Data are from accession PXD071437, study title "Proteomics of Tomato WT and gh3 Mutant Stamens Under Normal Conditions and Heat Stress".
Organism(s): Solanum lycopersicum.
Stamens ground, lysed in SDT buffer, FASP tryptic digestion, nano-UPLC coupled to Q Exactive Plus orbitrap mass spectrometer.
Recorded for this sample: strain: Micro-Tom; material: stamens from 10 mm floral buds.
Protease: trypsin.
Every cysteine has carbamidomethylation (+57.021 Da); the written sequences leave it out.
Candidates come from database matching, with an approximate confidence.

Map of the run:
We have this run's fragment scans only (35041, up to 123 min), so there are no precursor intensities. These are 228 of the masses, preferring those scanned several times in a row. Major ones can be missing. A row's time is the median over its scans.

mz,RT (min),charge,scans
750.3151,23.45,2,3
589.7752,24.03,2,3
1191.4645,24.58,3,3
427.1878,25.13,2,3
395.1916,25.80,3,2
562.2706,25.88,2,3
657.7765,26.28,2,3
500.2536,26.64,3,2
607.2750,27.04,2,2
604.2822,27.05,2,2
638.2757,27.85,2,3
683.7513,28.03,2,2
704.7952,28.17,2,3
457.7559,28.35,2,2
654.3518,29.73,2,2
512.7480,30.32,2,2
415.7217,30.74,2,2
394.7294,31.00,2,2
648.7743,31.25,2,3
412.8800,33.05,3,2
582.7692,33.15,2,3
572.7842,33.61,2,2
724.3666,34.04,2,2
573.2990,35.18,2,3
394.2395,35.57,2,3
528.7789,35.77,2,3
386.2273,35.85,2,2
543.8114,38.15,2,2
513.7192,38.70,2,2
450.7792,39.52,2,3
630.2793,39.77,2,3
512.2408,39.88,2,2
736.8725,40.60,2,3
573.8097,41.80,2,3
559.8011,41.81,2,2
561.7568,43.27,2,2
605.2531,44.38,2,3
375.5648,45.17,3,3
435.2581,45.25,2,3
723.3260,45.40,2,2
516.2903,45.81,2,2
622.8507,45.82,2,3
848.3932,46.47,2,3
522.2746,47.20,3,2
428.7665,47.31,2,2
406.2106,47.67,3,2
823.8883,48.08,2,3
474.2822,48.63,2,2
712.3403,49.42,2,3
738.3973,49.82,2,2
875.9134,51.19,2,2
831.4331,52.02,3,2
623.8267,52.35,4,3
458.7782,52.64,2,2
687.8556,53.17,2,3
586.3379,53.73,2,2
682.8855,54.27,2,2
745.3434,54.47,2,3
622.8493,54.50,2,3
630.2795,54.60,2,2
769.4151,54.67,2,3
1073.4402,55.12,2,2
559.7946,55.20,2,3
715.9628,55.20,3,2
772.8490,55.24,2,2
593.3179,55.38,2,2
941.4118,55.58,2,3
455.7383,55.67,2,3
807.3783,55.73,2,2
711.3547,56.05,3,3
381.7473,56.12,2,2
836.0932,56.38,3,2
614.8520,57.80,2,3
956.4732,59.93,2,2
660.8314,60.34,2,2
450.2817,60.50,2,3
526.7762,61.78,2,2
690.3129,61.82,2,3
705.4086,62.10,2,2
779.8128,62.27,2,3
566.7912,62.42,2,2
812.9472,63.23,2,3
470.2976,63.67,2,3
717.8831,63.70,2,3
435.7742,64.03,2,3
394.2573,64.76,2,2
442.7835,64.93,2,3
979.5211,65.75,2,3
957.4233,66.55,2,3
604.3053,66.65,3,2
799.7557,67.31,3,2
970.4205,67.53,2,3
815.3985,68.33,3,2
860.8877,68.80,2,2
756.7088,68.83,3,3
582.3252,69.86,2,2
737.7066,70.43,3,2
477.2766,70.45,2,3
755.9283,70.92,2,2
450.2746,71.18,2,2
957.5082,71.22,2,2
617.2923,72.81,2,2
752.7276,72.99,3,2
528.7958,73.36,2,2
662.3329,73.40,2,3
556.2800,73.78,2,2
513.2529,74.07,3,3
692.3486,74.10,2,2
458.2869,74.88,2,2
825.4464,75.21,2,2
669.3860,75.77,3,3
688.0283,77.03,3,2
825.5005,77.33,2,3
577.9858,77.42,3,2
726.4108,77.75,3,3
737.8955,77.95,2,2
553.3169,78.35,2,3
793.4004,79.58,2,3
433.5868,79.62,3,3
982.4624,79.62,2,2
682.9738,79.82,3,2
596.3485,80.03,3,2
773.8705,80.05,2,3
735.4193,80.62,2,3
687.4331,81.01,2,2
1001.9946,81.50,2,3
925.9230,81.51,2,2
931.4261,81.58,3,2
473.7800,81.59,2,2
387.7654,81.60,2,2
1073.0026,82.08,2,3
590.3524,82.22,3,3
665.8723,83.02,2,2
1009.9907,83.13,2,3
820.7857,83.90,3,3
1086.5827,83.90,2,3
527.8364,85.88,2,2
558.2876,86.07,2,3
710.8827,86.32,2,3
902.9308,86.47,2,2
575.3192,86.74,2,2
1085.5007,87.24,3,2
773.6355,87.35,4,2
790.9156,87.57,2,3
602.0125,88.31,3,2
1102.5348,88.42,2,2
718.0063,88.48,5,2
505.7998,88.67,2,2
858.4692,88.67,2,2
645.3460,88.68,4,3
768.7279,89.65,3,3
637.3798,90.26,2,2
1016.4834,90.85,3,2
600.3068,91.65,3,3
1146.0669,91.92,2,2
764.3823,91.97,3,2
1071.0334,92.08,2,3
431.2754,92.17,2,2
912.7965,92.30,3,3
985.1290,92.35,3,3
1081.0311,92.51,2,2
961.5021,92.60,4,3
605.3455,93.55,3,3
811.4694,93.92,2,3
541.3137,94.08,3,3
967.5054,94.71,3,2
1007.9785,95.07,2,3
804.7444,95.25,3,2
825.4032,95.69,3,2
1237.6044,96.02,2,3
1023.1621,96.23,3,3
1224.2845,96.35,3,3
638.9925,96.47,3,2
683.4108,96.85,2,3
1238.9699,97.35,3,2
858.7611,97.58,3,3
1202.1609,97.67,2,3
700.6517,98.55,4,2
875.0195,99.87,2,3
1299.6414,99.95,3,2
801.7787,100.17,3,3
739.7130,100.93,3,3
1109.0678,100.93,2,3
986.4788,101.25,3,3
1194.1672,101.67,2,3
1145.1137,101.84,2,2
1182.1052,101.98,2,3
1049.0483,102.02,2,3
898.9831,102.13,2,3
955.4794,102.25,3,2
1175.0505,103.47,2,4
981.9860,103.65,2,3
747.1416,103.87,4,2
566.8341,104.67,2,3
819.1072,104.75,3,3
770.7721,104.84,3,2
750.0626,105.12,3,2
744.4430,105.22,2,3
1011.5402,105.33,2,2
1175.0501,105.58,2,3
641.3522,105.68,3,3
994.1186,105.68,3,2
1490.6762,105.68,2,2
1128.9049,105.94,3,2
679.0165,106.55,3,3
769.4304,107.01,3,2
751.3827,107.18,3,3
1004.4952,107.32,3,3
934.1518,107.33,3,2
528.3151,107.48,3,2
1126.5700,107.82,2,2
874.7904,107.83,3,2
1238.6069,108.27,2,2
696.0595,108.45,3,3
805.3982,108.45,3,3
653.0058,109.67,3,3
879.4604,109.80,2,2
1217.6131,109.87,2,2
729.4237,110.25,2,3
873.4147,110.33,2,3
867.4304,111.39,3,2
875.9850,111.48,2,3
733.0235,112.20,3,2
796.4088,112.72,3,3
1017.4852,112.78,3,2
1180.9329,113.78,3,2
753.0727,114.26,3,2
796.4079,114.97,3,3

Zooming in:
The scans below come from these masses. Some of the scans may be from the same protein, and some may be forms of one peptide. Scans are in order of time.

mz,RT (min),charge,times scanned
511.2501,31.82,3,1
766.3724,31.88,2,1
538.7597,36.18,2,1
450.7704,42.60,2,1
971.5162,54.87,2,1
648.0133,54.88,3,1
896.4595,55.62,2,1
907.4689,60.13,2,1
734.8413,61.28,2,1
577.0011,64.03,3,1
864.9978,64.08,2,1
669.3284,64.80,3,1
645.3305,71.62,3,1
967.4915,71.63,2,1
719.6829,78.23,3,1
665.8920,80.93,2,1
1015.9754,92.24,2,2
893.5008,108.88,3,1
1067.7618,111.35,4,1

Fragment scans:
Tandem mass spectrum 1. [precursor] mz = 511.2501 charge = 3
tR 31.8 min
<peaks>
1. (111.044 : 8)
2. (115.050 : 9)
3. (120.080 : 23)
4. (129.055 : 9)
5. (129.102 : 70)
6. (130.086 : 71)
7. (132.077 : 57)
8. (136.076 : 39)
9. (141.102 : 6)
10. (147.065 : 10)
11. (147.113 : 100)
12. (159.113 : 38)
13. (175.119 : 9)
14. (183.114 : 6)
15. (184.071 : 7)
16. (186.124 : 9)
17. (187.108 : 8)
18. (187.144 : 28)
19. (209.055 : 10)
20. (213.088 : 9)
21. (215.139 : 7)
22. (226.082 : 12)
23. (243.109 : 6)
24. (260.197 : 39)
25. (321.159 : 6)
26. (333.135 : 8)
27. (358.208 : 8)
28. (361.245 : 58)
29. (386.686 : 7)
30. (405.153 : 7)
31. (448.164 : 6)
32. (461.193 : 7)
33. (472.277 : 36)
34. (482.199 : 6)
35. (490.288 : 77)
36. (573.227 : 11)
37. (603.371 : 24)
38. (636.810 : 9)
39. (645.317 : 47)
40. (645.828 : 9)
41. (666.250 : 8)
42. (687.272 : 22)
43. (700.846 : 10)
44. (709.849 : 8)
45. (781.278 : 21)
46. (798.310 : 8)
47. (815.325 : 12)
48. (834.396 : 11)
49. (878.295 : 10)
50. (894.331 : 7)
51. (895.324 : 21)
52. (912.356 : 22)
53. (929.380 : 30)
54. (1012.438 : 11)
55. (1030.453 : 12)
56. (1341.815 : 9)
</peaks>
Match: NQGREDDNIETIK
Posterior probability: 0.99
Also possible: none found
Protein: UMP-CMP kinase (LOC101243930, A0A3Q7EJ92)
Fragment assignments: [(129.102, "y1-H2O"), (130.086, "y1-NH3"), (147.113, "y1"), (187.144, "int(TI-CO)"), (215.139, "int(TI)"), (226.082, "b2-NH3"), (243.109, "b2"), (260.197, "y2"), (361.245, "y3"), (472.277, "y4-H2O"), (490.288, "y4"), (603.371, "y5"), (636.810, "y11-NH3^2"), (645.317, "y11^2"), (798.310, "b7-NH3"), (815.325, "b7"), (929.380, "b8")]

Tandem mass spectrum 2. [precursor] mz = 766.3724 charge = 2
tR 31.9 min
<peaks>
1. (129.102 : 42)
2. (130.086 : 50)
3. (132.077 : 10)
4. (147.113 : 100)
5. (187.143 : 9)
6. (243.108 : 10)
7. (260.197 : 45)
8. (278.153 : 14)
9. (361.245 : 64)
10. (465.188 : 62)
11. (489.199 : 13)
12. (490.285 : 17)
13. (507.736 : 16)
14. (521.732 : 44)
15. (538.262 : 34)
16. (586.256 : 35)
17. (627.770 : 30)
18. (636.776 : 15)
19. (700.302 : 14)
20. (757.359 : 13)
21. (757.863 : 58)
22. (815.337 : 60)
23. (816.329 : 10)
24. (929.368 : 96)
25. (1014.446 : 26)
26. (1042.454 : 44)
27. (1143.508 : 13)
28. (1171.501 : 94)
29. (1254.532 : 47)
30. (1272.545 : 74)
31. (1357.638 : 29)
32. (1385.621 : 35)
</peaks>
Same neutral mass as scan 1, in a different charge state and at about the same time. Recurring here: that scan's b2, b7, b8, y1, y2, y3 and y4.
Match: NQGREDDNIETIK
Posterior probability: 0.99
Also possible: none found
Protein: UMP-CMP kinase (LOC101243930, A0A3Q7EJ92)
Fragment assignments: [(129.102, "y1-H2O"), (130.086, "y1-NH3"), (147.113, "y1"), (243.108, "b2"), (260.197, "y2"), (361.245, "y3"), (465.188, "b8^2"), (490.285, "y4"), (521.732, "b9^2"), (586.256, "b10^2"), (627.770, "b11-H2O^2"), (636.776, "b11^2"), (700.302, "b6"), (757.359, "precursor-H2O^2"), (757.863, "precursor-NH3^2"), (815.337, "b7"), (929.368, "b8"), (1042.454, "b9"), (1143.508, "a10"), (1171.501, "b10"), (1254.532, "b11-H2O"), (1272.545, "b11"), (1357.638, "a12"), (1385.621, "b12")]

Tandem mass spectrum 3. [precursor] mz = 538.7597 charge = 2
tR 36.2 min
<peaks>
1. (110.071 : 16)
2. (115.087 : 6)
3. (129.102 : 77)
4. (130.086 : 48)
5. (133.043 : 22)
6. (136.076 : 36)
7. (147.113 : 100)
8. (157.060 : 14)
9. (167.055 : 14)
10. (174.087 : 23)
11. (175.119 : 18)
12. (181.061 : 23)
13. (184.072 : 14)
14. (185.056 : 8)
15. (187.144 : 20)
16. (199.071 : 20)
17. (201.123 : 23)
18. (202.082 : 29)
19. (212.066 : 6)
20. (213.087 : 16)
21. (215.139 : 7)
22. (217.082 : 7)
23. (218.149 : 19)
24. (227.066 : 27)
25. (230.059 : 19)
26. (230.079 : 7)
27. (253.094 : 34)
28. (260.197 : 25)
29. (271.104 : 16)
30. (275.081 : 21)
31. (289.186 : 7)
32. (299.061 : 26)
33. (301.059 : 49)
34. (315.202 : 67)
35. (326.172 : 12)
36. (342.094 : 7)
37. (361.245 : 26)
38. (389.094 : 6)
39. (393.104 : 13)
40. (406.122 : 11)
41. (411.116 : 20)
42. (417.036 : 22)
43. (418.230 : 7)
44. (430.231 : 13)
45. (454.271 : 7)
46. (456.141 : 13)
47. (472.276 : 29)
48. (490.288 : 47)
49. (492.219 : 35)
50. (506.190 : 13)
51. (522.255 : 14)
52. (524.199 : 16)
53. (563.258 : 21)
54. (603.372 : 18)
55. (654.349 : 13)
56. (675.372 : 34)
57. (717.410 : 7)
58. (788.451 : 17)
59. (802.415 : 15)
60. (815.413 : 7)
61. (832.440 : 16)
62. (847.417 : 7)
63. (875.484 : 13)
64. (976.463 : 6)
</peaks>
Against scan 1, this peptide measures about 455.22 Da lighter. The peaks in common include scan 1's y1, y2, y3, y4 and y5.
Match: EDDNIETIK
Posterior probability: 0.99
Also possible: none found
Protein: UMP-CMP kinase (LOC101243930, A0A3Q7EJ92)
Fragment assignments: [(129.102, "y1-H2O"), (130.086, "y1-NH3"), (147.113, "y1"), (217.082, "a2"), (227.066, "b2-H2O"), (260.197, "y2"), (342.094, "b3-H2O"), (361.245, "y3"), (456.141, "b4-H2O"), (472.276, "y4-H2O"), (490.288, "y4"), (603.372, "y5"), (717.410, "y6"), (815.413, "y7-NH3"), (832.440, "y7")]
Probable second peptide in the scan: CNMQIDPAK [z=2] - y2 218.149, b2 275.081, y3 315.202, b3 406.122, y4 430.231, y7 802.415

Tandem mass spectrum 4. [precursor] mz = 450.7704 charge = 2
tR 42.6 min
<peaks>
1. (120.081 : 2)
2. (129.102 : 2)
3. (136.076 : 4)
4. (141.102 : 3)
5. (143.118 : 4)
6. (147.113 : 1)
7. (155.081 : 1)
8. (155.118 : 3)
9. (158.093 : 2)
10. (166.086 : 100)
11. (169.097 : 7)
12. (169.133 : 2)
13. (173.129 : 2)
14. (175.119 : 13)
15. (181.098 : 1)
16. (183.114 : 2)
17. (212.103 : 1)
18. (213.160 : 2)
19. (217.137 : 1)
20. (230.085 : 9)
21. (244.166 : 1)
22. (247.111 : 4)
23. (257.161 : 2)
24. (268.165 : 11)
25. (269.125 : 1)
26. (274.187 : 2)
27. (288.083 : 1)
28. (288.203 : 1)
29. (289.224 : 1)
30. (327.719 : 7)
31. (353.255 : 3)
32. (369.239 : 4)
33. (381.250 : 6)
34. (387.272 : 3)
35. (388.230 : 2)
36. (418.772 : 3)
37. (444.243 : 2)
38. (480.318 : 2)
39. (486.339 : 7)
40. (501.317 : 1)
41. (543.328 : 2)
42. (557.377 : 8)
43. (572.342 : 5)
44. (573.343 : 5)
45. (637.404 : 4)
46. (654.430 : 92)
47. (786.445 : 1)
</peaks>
Match: VM(+15.99)PAVIVR
Posterior probability: 0.99
Also possible: none found
Protein: 60S ribosomal protein L23 (LOC101263520, K4CUW3)
Fragment assignments: [(141.102, "int(PA-CO)"), (158.093, "y1-NH3"), (169.097, "int(PA)"), (175.119, "y1"), (183.114, "b2-CH4SO"), (213.160, "int(VI)"), (247.111, "b2"), (257.161, "y2-NH3"), (268.165, "int(PAV)"), (274.187, "y2"), (327.719, "y6^2"), (381.250, "int(PAVI)"), (387.272, "y3"), (418.772, "precursor-CH4SO^2"), (480.318, "int(PAVIV)"), (486.339, "y4"), (557.377, "y5"), (637.404, "y6-NH3"), (654.430, "y6")]

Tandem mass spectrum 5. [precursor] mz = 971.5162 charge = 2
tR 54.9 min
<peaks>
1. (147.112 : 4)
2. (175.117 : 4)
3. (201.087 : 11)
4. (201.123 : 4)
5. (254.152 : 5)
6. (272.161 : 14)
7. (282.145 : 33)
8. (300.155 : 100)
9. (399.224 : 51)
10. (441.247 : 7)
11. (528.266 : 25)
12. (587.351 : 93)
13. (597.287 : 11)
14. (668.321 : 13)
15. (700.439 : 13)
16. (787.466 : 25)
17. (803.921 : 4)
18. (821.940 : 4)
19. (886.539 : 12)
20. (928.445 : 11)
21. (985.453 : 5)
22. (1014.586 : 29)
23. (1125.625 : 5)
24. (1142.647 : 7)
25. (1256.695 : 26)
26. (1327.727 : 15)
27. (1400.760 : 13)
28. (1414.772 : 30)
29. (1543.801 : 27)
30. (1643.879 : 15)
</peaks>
Match: (+42.01)-GTVVESANQGAVSLPTNKK
Posterior probability: 0.99
Also possible: none found
Protein: UMP-CMP kinase (LOC101243930, A0A3Q7EJ92)
Fragment assignments: [(147.112, "y1"), (201.087, "b2"), (201.123, "int(TV)"), (272.161, "a3"), (282.145, "b3-H2O"), (300.155, "b3"), (399.224, "b4"), (441.247, "int(PTNK)"), (528.266, "b5"), (587.351, "y5"), (597.287, "b6-H2O"), (668.321, "b7-H2O"), (700.439, "y6"), (787.466, "y7"), (821.940, "y16^2"), (886.539, "y8"), (928.445, "b9"), (985.453, "b10"), (1014.586, "y10"), (1125.625, "y11-NH3"), (1142.647, "y11"), (1256.695, "y12"), (1327.727, "y13"), (1414.772, "y14"), (1543.801, "y15")]

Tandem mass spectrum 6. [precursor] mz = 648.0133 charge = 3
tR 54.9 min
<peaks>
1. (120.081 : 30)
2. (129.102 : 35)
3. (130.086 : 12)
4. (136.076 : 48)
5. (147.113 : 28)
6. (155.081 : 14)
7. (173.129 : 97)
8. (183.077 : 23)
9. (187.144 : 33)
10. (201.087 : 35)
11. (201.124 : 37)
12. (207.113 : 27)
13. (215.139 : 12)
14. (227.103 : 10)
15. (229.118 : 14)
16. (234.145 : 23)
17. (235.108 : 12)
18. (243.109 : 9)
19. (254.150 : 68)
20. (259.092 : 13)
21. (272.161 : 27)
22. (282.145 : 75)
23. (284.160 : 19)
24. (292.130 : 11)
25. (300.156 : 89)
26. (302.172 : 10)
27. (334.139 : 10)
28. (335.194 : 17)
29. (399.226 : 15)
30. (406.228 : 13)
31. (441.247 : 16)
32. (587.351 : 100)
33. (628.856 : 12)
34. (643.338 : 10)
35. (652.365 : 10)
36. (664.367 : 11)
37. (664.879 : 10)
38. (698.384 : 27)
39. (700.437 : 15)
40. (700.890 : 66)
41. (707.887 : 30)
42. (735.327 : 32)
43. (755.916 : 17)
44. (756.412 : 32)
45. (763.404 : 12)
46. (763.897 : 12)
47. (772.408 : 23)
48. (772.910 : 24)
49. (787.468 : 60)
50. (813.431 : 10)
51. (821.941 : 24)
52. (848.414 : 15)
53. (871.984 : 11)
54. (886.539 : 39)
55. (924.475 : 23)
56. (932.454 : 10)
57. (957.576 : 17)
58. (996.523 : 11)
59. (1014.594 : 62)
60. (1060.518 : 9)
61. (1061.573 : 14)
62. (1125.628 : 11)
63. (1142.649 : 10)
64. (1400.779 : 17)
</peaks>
The same neutral mass as scan 5, at another charge and at about the same time. Shared peaks include that scan's y1, y5, y6, y7, y8, y10, y11 and y16^2.
Match: (+42.01)-GTVVESANQGAVSLPTNKK
Posterior probability: 0.99
Also possible: none found
Protein: UMP-CMP kinase (LOC101243930, A0A3Q7EJ92)
Fragment assignments: [(129.102, "y1-H2O"), (130.086, "y1-NH3"), (147.113, "y1"), (173.129, "int(TV-CO)"), (183.077, "b2-H2O"), (201.087, "b2"), (201.124, "int(TV)"), (229.118, "int(VE)"), (243.109, "int(NQ)"), (272.161, "a3"), (282.145, "b3-H2O"), (300.156, "b3"), (399.226, "b4"), (441.247, "int(PTNK)"), (587.351, "y5"), (628.856, "y12^2"), (664.367, "y13^2"), (700.437, "y6"), (707.887, "y14^2"), (763.404, "y15-H2O^2"), (763.897, "y15-NH3^2"), (772.408, "y15^2"), (772.910, "y15^2 13C"), (787.468, "y7"), (813.431, "y16-NH3^2"), (821.941, "y16^2"), (886.539, "y8"), (957.576, "y9"), (1014.594, "y10"), (1125.628, "y11-NH3"), (1142.649, "y11")]

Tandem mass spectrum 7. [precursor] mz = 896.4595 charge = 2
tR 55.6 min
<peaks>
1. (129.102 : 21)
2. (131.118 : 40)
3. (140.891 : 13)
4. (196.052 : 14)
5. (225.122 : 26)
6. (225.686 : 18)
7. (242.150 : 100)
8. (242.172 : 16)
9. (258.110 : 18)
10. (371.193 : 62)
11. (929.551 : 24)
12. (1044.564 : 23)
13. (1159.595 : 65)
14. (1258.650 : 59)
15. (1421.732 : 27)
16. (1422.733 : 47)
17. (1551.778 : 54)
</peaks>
Match: unassigned

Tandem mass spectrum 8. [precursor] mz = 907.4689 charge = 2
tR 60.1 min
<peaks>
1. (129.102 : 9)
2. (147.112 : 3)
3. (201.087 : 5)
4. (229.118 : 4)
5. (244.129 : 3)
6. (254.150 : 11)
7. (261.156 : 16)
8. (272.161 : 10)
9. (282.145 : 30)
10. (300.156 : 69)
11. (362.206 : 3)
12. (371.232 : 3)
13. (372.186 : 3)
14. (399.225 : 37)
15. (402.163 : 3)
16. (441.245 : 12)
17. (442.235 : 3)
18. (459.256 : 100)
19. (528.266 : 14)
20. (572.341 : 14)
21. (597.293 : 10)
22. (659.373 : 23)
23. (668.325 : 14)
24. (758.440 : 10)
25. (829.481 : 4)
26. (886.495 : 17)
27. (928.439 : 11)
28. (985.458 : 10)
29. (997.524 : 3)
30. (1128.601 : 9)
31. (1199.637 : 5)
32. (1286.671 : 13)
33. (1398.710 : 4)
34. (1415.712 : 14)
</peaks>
Against scan 5, this peptide measures about 128.09 Da lighter. Recurring here: scan 5's b2, b3, b4, b5, b9, b10 and y1. Shifted by that mass: scan 5's y5 to 459.256 (y4 here), y6 to 572.341 (y5 here), y7 to 659.373 (y6 here), y8 to 758.440 (y7 here), y10 to 886.495 (y9 here).
Match: (+42.01)-GTVVESANQGAVSLPTNK
Posterior probability: 0.99
Also possible: none found
Protein: UMP-CMP kinase (LOC101243930, A0A3Q7EJ92)
Fragment assignments: [(129.102, "y1-H2O"), (147.112, "y1"), (201.087, "b2"), (229.118, "int(VE)"), (244.129, "y2-NH3"), (261.156, "y2"), (272.161, "a3"), (282.145, "b3-H2O"), (300.156, "b3"), (362.206, "y3"), (371.232, "a4"), (399.225, "b4"), (402.163, "int(ESAN)"), (441.245, "y4-H2O"), (459.256, "y4"), (528.266, "b5"), (572.341, "y5"), (597.293, "b6-H2O"), (659.373, "y6"), (668.325, "b7-H2O"), (758.440, "y7"), (829.481, "y8"), (886.495, "y9"), (928.439, "b9"), (985.458, "b10"), (997.524, "y10-NH3"), (1128.601, "y11"), (1199.637, "y12"), (1286.671, "y13"), (1415.712, "y14")]

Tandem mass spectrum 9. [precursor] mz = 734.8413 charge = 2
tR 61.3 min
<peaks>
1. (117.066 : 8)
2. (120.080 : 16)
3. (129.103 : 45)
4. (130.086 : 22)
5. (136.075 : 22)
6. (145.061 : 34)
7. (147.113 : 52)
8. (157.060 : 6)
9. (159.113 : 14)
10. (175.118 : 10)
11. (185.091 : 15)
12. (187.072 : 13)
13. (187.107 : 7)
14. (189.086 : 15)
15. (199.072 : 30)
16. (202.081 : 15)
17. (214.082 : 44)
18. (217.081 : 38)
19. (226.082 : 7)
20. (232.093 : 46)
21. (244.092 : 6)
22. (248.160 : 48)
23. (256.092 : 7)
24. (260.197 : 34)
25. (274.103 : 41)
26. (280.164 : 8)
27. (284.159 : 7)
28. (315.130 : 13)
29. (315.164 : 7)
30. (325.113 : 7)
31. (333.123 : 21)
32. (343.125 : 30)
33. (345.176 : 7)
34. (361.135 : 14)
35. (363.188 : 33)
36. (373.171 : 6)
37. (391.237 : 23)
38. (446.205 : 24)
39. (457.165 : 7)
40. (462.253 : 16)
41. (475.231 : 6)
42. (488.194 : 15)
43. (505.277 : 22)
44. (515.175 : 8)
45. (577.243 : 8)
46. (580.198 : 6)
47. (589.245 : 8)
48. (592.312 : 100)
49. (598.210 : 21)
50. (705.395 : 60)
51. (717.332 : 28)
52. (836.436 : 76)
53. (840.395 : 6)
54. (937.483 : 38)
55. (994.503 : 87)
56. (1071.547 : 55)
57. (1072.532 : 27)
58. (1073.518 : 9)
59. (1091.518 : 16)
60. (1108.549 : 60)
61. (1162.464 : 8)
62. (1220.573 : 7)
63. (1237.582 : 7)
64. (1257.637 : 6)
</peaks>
Match: SGSENGTMISNMIK
Posterior probability: 0.99
Also possible: none found
Protein: UMP-CMP kinase (LOC101243930, A0A3Q7EJ92)
Fragment assignments: [(117.066, "a2"), (129.103, "y1-H2O"), (130.086, "y1-NH3"), (145.061, "b2"), (147.113, "y1"), (189.086, "int(SE-CO)"), (199.072, "int(SE-H2O)"), (202.081, "int(SN)"), (214.082, "b3-H2O"), (217.081, "int(SE)"), (226.082, "int(EN-H2O)"), (232.093, "b3"), (244.092, "int(EN)"), (256.092, "int(GSE-H2O)"), (260.197, "y2"), (274.103, "int(GSE)"), (315.164, "int(ISN)"), (333.123, "int(SNM)"), (343.125, "b4-H2O"), (361.135, "b4"), (391.237, "y3"), (446.205, "int(MISN)"), (457.165, "b5-H2O"), (505.277, "y4"), (515.175, "b6-NH3"), (592.312, "y5"), (705.395, "y6"), (836.436, "y7"), (937.483, "y8"), (994.503, "y9"), (1091.518, "y10-NH3"), (1108.549, "y10"), (1220.573, "y11-NH3"), (1237.582, "y11")]

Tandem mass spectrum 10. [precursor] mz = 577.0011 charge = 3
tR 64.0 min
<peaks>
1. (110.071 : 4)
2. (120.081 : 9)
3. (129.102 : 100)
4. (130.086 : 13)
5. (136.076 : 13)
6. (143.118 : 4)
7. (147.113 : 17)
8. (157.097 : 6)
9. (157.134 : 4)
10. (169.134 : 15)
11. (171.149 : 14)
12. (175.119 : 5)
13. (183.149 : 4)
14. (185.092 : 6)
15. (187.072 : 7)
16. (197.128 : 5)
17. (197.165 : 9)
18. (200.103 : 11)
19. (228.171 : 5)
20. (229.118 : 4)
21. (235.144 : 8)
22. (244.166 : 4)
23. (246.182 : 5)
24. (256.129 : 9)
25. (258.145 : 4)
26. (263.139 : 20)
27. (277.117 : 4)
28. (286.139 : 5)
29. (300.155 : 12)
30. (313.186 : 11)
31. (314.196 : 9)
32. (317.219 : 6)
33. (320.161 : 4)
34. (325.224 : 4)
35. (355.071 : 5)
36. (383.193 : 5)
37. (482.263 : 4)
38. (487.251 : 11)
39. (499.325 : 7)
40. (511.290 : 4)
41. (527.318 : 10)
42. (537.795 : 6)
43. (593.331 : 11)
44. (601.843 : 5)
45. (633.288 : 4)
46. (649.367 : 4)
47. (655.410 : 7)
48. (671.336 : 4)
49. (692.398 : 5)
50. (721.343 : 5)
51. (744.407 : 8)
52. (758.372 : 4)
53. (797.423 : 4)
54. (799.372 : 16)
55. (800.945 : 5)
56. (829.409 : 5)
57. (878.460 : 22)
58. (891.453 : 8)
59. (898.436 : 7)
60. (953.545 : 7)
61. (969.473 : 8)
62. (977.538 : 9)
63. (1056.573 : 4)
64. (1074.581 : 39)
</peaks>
Match: KIDAVKPVGEVFEAVK
Posterior probability: 0.99
Also possible: none found
Protein: UMP-CMP kinase (LOC101243930, A0A3Q7EJ92)
Fragment assignments: [(120.081, "F immonium"), (129.102, "y1-H2O"), (130.086, "y1-NH3"), (147.113, "y1"), (228.171, "y2-H2O"), (246.182, "y2"), (286.139, "int(DAV)"), (300.155, "int(IDA)"), (317.219, "y3"), (325.224, "int(VKP)"), (383.193, "int(PVGE)"), (482.263, "int(PVGEV)"), (499.325, "a5"), (527.318, "b5"), (537.795, "y10^2"), (593.331, "y5"), (601.843, "y11^2"), (655.410, "b6"), (692.398, "y6"), (744.407, "y14^2"), (800.945, "y15^2"), (878.460, "y8"), (977.538, "y9"), (1056.573, "y10-H2O"), (1074.581, "y10")]

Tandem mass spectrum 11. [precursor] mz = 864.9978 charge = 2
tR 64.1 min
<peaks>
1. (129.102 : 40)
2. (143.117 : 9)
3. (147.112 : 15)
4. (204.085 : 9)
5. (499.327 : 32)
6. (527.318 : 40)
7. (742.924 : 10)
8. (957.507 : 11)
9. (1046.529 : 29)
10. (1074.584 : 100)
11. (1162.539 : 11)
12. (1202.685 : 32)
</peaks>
The same neutral mass as scan 10, at another charge and at about the same time. Shared peaks include scan 10's b5, y1 and y10.
Match: KIDAVKPVGEVFEAVK
Posterior probability: 0.60
Also possible: another sequence or form (prob. 0.40)
Protein: UMP-CMP kinase (LOC101243930, A0A3Q7EJ92), if the peptide is right
Fragment assignments: [(129.102, "y1-H2O"), (147.112, "y1"), (499.327, "a5"), (527.318, "b5"), (1074.584, "y10"), (1202.685, "y11")]

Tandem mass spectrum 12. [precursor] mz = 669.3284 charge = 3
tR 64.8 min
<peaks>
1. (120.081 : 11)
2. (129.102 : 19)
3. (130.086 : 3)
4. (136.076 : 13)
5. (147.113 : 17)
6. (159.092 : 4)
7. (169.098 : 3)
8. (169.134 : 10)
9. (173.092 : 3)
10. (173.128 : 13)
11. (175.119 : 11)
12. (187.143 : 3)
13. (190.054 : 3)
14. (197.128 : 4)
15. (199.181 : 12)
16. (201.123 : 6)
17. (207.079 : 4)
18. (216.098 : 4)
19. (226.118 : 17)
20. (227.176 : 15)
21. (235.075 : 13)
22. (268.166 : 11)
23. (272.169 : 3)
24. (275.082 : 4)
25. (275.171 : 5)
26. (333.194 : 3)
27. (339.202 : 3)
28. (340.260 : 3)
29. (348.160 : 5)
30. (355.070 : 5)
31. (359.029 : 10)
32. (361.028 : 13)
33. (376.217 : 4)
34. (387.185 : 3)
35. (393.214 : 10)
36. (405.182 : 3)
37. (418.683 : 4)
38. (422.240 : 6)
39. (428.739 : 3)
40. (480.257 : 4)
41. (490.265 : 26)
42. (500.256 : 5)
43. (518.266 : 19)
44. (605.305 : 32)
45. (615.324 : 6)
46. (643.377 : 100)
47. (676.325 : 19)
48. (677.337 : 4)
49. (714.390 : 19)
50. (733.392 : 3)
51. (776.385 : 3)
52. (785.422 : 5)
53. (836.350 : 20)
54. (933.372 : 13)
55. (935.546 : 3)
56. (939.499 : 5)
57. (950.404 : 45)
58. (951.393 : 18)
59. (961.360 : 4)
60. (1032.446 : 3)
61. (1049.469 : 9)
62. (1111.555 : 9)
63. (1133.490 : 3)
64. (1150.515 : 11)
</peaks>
Match: M(+15.99)SLGLPVAATVNCADNTGAK
Posterior probability: 0.99
Also possible: none found
Protein: 60S ribosomal protein L23 (LOC101263520, K4CUW3)
Fragment assignments: [(129.102, "y1-H2O"), (130.086, "y1-NH3"), (147.113, "y1"), (169.134, "int(PV-CO)"), (173.092, "int(AT)"), (197.128, "int(PV)"), (201.123, "y2-NH3"), (207.079, "a2"), (216.098, "int(NT)"), (235.075, "b2"), (268.166, "int(GLP)"), (275.082, "int(NC)"), (275.171, "y3"), (339.202, "int(PVAA)"), (348.160, "b3"), (376.217, "y4"), (405.182, "b4"), (418.683, "y8^2"), (490.265, "y5"), (500.256, "b5-H2O"), (518.266, "b5"), (615.324, "b6"), (676.325, "y7"), (714.390, "b7"), (785.422, "b8"), (836.350, "y8"), (933.372, "y9-NH3"), (939.499, "b10-H2O"), (950.404, "y9"), (1032.446, "y10-NH3"), (1049.469, "y10"), (1133.490, "y11-NH3"), (1150.515, "y11")]

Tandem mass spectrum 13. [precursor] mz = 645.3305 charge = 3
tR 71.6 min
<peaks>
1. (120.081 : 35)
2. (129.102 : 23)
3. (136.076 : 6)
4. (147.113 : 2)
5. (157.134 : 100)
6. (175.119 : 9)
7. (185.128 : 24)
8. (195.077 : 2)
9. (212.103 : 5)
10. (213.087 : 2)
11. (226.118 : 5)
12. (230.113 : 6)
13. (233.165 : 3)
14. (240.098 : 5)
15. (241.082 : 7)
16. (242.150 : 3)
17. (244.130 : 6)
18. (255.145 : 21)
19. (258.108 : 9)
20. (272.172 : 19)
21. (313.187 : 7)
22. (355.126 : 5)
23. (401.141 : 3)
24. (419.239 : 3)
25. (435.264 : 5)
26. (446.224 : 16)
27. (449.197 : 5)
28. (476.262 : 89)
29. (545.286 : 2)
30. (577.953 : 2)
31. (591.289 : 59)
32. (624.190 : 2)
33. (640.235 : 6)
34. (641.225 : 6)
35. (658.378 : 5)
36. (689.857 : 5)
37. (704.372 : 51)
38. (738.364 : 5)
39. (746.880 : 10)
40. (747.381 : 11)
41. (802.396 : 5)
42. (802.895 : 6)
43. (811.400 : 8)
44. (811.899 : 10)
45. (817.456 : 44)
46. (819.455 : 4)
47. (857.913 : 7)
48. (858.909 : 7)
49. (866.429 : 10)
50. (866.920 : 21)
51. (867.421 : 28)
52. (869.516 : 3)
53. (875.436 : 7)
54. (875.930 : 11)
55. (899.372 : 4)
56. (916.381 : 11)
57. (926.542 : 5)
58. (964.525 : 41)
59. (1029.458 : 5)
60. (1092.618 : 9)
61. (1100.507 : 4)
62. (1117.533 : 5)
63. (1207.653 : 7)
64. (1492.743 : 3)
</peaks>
Match: AIQENGNDKFLIDGFPR
Posterior probability: 0.99
Also possible: none found
Protein: UMP-CMP kinase (LOC101243930, A0A3Q7EJ92)
Fragment assignments: [(120.081, "F immonium"), (157.134, "a2"), (175.119, "y1"), (185.128, "b2"), (230.113, "int(QE-CO)"), (240.098, "int(QE-H2O)"), (242.150, "int(IQ)"), (244.130, "int(DK)"), (255.145, "y2-NH3"), (258.108, "int(QE)"), (272.172, "y2"), (313.187, "b3"), (401.141, "int(NGND)"), (419.239, "y3"), (476.262, "y4"), (591.289, "y5"), (689.857, "y12^2"), (704.372, "y6"), (738.364, "y13-NH3^2"), (746.880, "y13^2"), (747.381, "y13^2 13C"), (802.396, "y14-H2O^2"), (802.895, "y14-NH3^2"), (811.400, "y14^2"), (811.899, "y14^2 13C"), (817.456, "y7"), (866.429, "y15-H2O^2"), (866.920, "y15-NH3^2"), (867.421, "y15-NH3^2 13C"), (875.436, "y15^2"), (875.930, "y15^2 13C"), (964.525, "y8"), (1092.618, "y9"), (1100.507, "b10-NH3"), (1117.533, "b10"), (1207.653, "y10"), (1492.743, "y13")]

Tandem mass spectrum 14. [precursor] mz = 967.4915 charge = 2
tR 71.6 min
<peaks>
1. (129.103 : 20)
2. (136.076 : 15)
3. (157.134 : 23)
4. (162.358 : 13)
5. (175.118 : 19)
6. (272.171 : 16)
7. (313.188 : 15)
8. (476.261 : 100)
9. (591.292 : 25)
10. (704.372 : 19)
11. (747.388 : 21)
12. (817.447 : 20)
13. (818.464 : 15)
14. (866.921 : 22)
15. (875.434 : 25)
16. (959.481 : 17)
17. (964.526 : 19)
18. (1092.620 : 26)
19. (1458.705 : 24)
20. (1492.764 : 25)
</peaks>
The same neutral mass as scan 13, at another charge and at about the same time. The peaks in common include scan 13's y4, y5, y6, y7, y8, y9, y13 and y15^2.
Match: AIQENGNDKFLIDGFPR
Posterior probability: 0.99
Also possible: none found
Protein: UMP-CMP kinase (LOC101243930, A0A3Q7EJ92)
Fragment assignments: [(157.134, "a2"), (175.118, "y1"), (272.171, "y2"), (313.188, "b3"), (476.261, "y4"), (591.292, "y5"), (704.372, "y6"), (817.447, "y7"), (866.921, "y15-NH3^2"), (875.434, "y15^2"), (964.526, "y8"), (1092.620, "y9"), (1458.705, "b13"), (1492.764, "y13")]

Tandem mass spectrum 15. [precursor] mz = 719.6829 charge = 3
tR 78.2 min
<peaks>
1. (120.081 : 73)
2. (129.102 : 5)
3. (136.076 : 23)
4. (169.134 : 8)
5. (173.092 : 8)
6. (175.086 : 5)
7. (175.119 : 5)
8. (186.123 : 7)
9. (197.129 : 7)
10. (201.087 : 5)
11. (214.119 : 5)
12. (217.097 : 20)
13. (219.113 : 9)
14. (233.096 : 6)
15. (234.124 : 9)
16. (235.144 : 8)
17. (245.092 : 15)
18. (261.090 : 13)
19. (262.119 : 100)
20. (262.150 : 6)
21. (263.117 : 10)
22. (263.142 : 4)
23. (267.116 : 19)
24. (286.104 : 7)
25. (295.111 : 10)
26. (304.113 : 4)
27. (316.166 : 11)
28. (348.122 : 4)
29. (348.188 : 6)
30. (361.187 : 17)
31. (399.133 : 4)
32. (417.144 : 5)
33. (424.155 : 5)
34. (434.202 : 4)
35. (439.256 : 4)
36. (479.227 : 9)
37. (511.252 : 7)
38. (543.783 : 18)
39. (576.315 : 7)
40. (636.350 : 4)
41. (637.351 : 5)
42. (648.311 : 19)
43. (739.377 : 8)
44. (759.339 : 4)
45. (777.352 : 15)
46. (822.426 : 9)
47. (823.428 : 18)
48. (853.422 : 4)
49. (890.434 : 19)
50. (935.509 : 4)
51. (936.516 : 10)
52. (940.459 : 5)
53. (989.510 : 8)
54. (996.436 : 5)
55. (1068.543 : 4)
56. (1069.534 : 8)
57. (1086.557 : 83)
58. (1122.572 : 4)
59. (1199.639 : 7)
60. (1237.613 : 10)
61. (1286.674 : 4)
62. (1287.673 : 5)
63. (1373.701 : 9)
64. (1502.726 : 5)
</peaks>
Match: FNVYMESSLPVIEHYNSK
Posterior probability: 0.99
Also possible: none found
Protein: UMP-CMP kinase (LOC101243930, A0A3Q7EJ92)
Fragment assignments: [(120.081, "F immonium"), (129.102, "y1-H2O"), (136.076, "Y immonium"), (169.134, "int(PV-CO)"), (186.123, "int(NV-CO)"), (197.129, "int(PV)"), (214.119, "int(NV)"), (233.096, "int(ME-CO)"), (234.124, "a2"), (245.092, "b2-NH3"), (261.090, "int(ME)"), (262.119, "b2"), (267.116, "int(YM-CO)"), (286.104, "int(ESS-H2O)"), (295.111, "int(YM)"), (304.113, "int(ESS)"), (348.122, "int(MES)"), (348.188, "y3"), (361.187, "b3"), (424.155, "int(YME)"), (439.256, "int(PVIE)"), (511.252, "y4"), (543.783, "y9^2"), (576.315, "int(PVIEH)"), (648.311, "y5"), (739.377, "int(PVIEHY)"), (759.339, "y6-H2O"), (777.352, "y6"), (890.434, "y7"), (989.510, "y8"), (1068.543, "y9-H2O"), (1069.534, "y9-NH3"), (1086.557, "y9"), (1199.639, "y10"), (1286.674, "y11"), (1287.673, "y11 13C"), (1373.701, "y12")]

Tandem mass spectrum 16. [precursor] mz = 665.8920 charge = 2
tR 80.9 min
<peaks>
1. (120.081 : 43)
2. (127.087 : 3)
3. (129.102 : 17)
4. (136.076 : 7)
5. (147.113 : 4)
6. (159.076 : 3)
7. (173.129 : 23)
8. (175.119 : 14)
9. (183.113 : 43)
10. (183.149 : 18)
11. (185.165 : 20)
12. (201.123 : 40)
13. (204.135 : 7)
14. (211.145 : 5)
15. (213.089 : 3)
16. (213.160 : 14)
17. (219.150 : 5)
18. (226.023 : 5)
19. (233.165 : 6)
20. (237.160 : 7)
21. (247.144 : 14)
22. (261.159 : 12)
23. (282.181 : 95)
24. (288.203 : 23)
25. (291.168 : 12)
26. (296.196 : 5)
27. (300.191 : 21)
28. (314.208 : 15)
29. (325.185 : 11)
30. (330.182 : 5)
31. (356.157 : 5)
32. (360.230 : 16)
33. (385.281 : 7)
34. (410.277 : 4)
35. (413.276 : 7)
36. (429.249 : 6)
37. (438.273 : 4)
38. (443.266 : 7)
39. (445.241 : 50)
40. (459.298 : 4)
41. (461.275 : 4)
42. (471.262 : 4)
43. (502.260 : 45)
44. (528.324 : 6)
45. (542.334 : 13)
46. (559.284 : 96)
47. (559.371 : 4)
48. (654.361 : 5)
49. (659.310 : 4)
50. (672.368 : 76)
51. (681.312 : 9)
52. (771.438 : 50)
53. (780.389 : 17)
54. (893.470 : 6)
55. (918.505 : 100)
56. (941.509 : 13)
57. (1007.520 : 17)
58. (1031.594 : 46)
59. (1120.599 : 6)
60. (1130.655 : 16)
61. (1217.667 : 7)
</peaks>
Match: VTVIFVLGGPGSGK
Posterior probability: 0.99
Also possible: none found
Protein: UMP-CMP kinase (LOC101243930, A0A3Q7EJ92)
Fragment assignments: [(120.081, "F immonium"), (129.102, "y1-H2O"), (147.113, "y1"), (173.129, "a2"), (183.113, "b2-H2O"), (185.165, "int(VI-CO)"), (201.123, "b2"), (204.135, "y2"), (213.160, "int(VI)"), (219.150, "int(FV-CO)"), (233.165, "int(IF-CO)"), (247.144, "int(FV)"), (261.159, "int(IF)"), (282.181, "b3-H2O"), (291.168, "y3"), (296.196, "int(TVI-H2O)"), (300.191, "b3"), (314.208, "int(TVI)"), (325.185, "int(LGGP)"), (330.182, "y4-H2O"), (360.230, "int(VIF)"), (385.281, "a4"), (413.276, "b4"), (445.241, "y5"), (459.298, "int(VIFV)"), (461.275, "int(TVIF)"), (502.260, "y6"), (542.334, "b5-H2O"), (559.284, "y7"), (654.361, "y8-H2O"), (672.368, "y8"), (771.438, "y9"), (918.505, "y10"), (1031.594, "y11"), (1130.655, "y12")]
Probable second peptide in the scan: IPLNLVYDDIR [z=2] - y1 175.119, b2 211.145, y2 288.203, b4 438.273, y6 780.389, y7 893.470, y8 1007.520, y9 1120.599

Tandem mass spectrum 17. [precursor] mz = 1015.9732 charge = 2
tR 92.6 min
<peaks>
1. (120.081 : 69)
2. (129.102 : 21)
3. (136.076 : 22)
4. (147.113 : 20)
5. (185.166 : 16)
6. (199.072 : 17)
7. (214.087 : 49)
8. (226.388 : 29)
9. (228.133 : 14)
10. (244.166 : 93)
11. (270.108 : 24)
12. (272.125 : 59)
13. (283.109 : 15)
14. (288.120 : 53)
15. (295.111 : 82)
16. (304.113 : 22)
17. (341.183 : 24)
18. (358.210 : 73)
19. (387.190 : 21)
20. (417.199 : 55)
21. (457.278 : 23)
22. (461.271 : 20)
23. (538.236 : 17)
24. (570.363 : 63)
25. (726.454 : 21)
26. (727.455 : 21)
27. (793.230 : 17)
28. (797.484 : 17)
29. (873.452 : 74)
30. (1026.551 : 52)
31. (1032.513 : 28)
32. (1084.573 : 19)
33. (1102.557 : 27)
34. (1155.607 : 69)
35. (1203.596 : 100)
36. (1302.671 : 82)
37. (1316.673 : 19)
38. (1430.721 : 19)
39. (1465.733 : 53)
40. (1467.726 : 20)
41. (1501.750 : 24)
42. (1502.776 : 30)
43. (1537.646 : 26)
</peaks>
Match: DGVFM(+15.99)YFEDNAGVIVNPK
Posterior probability: 0.90
Also possible: none found
Protein: 60S ribosomal protein L23 (LOC101263520, K4CUW3)
Fragment assignments: [(120.081, "F immonium"), (129.102, "y1-H2O"), (136.076, "Y immonium"), (147.113, "y1"), (228.133, "int(AGV)"), (244.166, "y2"), (272.125, "b3"), (295.111, "int(FM(+15.99))"), (341.183, "y3-NH3"), (358.210, "y3"), (457.278, "y4"), (570.363, "y5"), (726.454, "y7"), (797.484, "y8"), (1026.551, "y10"), (1155.607, "y11"), (1302.671, "y12"), (1465.733, "y13")]

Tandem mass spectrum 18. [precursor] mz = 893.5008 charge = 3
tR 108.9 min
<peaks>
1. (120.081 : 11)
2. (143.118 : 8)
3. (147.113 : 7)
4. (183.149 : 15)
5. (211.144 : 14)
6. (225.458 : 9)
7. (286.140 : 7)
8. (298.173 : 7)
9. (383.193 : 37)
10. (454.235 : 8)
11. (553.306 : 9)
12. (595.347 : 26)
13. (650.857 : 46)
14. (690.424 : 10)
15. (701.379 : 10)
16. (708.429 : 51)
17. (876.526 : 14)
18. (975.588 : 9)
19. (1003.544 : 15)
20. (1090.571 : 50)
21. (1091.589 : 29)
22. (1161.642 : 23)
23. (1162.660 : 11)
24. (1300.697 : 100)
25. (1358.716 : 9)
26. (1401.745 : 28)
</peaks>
Match: unassigned

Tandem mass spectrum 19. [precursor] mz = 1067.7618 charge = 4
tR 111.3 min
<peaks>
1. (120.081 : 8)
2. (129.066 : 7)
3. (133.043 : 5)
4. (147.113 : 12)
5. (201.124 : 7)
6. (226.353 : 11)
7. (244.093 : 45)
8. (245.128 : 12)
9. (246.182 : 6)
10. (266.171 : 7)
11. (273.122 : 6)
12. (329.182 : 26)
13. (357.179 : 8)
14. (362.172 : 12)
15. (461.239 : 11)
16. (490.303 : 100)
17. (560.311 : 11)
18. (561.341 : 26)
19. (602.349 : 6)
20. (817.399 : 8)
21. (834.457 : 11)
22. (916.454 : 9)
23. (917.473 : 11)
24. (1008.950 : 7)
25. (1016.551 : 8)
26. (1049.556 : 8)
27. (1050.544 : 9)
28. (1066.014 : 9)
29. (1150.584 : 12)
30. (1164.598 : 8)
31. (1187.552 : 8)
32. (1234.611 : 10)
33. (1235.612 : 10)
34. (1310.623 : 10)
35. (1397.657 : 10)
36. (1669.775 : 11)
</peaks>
Match: GADIPTYVVGVNEQDYSHEIANIISNASCTTNCLAPFVK
Posterior probability: 0.90
Also possible: none found
Protein: Glyceraldehyde-3-phosphate dehydrogenase (LOC101264004, A0A3Q7GB69)
Fragment assignments: [(120.081, "F immonium"), (129.066, "b2"), (133.043, "C(cam) immonium"), (147.113, "y1"), (201.124, "int(IS)"), (244.093, "b3"), (245.128, "int(PF)"), (246.182, "y2"), (273.122, "int(SNA)"), (329.182, "a4"), (357.179, "b4"), (362.172, "int(PTY)"), (461.239, "int(PTYV)"), (490.303, "y4"), (560.311, "int(PTYVV)"), (561.341, "y5"), (834.457, "y7"), (1049.556, "y9"), (1150.584, "y10"), (1310.623, "y11"), (1397.657, "y12"), (1669.775, "y15")]

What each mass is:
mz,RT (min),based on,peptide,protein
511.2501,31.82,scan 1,NQGREDDNIETIK,UMP-CMP kinase (A0A3Q7EJ92)
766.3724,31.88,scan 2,NQGREDDNIETIK,UMP-CMP kinase (A0A3Q7EJ92)
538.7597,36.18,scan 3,EDDNIETIK,UMP-CMP kinase (A0A3Q7EJ92)
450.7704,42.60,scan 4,VM(+15.99)PAVIVR,60S ribosomal protein L23 (K4CUW3)
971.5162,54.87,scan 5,(+42.01)-GTVVESANQGAVSLPTNKK,UMP-CMP kinase (A0A3Q7EJ92)
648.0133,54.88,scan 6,(+42.01)-GTVVESANQGAVSLPTNKK,UMP-CMP kinase (A0A3Q7EJ92)
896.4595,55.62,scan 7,unlabelled,-
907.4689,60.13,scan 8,(+42.01)-GTVVESANQGAVSLPTNK,UMP-CMP kinase (A0A3Q7EJ92)
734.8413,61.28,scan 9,SGSENGTMISNMIK,UMP-CMP kinase (A0A3Q7EJ92)
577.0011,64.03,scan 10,KIDAVKPVGEVFEAVK,UMP-CMP kinase (A0A3Q7EJ92)
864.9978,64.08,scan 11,KIDAVKPVGEVFEAVK (uncertain),"UMP-CMP kinase (A0A3Q7EJ92), if the peptide is right"
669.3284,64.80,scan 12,M(+15.99)SLGLPVAATVNCADNTGAK,60S ribosomal protein L23 (K4CUW3)
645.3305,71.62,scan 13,AIQENGNDKFLIDGFPR,UMP-CMP kinase (A0A3Q7EJ92)
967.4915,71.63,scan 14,AIQENGNDKFLIDGFPR,UMP-CMP kinase (A0A3Q7EJ92)
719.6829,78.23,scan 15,FNVYMESSLPVIEHYNSK,UMP-CMP kinase (A0A3Q7EJ92)
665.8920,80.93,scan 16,VTVIFVLGGPGSGK,UMP-CMP kinase (A0A3Q7EJ92)
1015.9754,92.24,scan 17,DGVFM(+15.99)YFEDNAGVIVNPK,60S ribosomal protein L23 (K4CUW3)
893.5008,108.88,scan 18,unlabelled,-
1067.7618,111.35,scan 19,GADIPTYVVGVNEQDYSHEIANIISNASCTTNCLAPFVK,Glyceraldehyde-3-phosphate dehydrogenase (A0A3Q7GB69)

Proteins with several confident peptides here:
- Scans 1, 2, 3, 5, 6, 8, 9, 10, 13, 14, 15 and 16: 9 peptides of UMP-CMP kinase (LOC101243930, A0A3Q7EJ92). These scans cover residues 2-34, 62-75, 92-108, 145-157, 160-177 and 182-197 of its 209 residues. Scan 11 may belong here too.
- Scans 4, 12 and 17: 3 peptides of 60S ribosomal protein L23 (LOC101263520, K4CUW3). These scans cover residues 16-35, 76-83 and 92-109 of its 140 residues.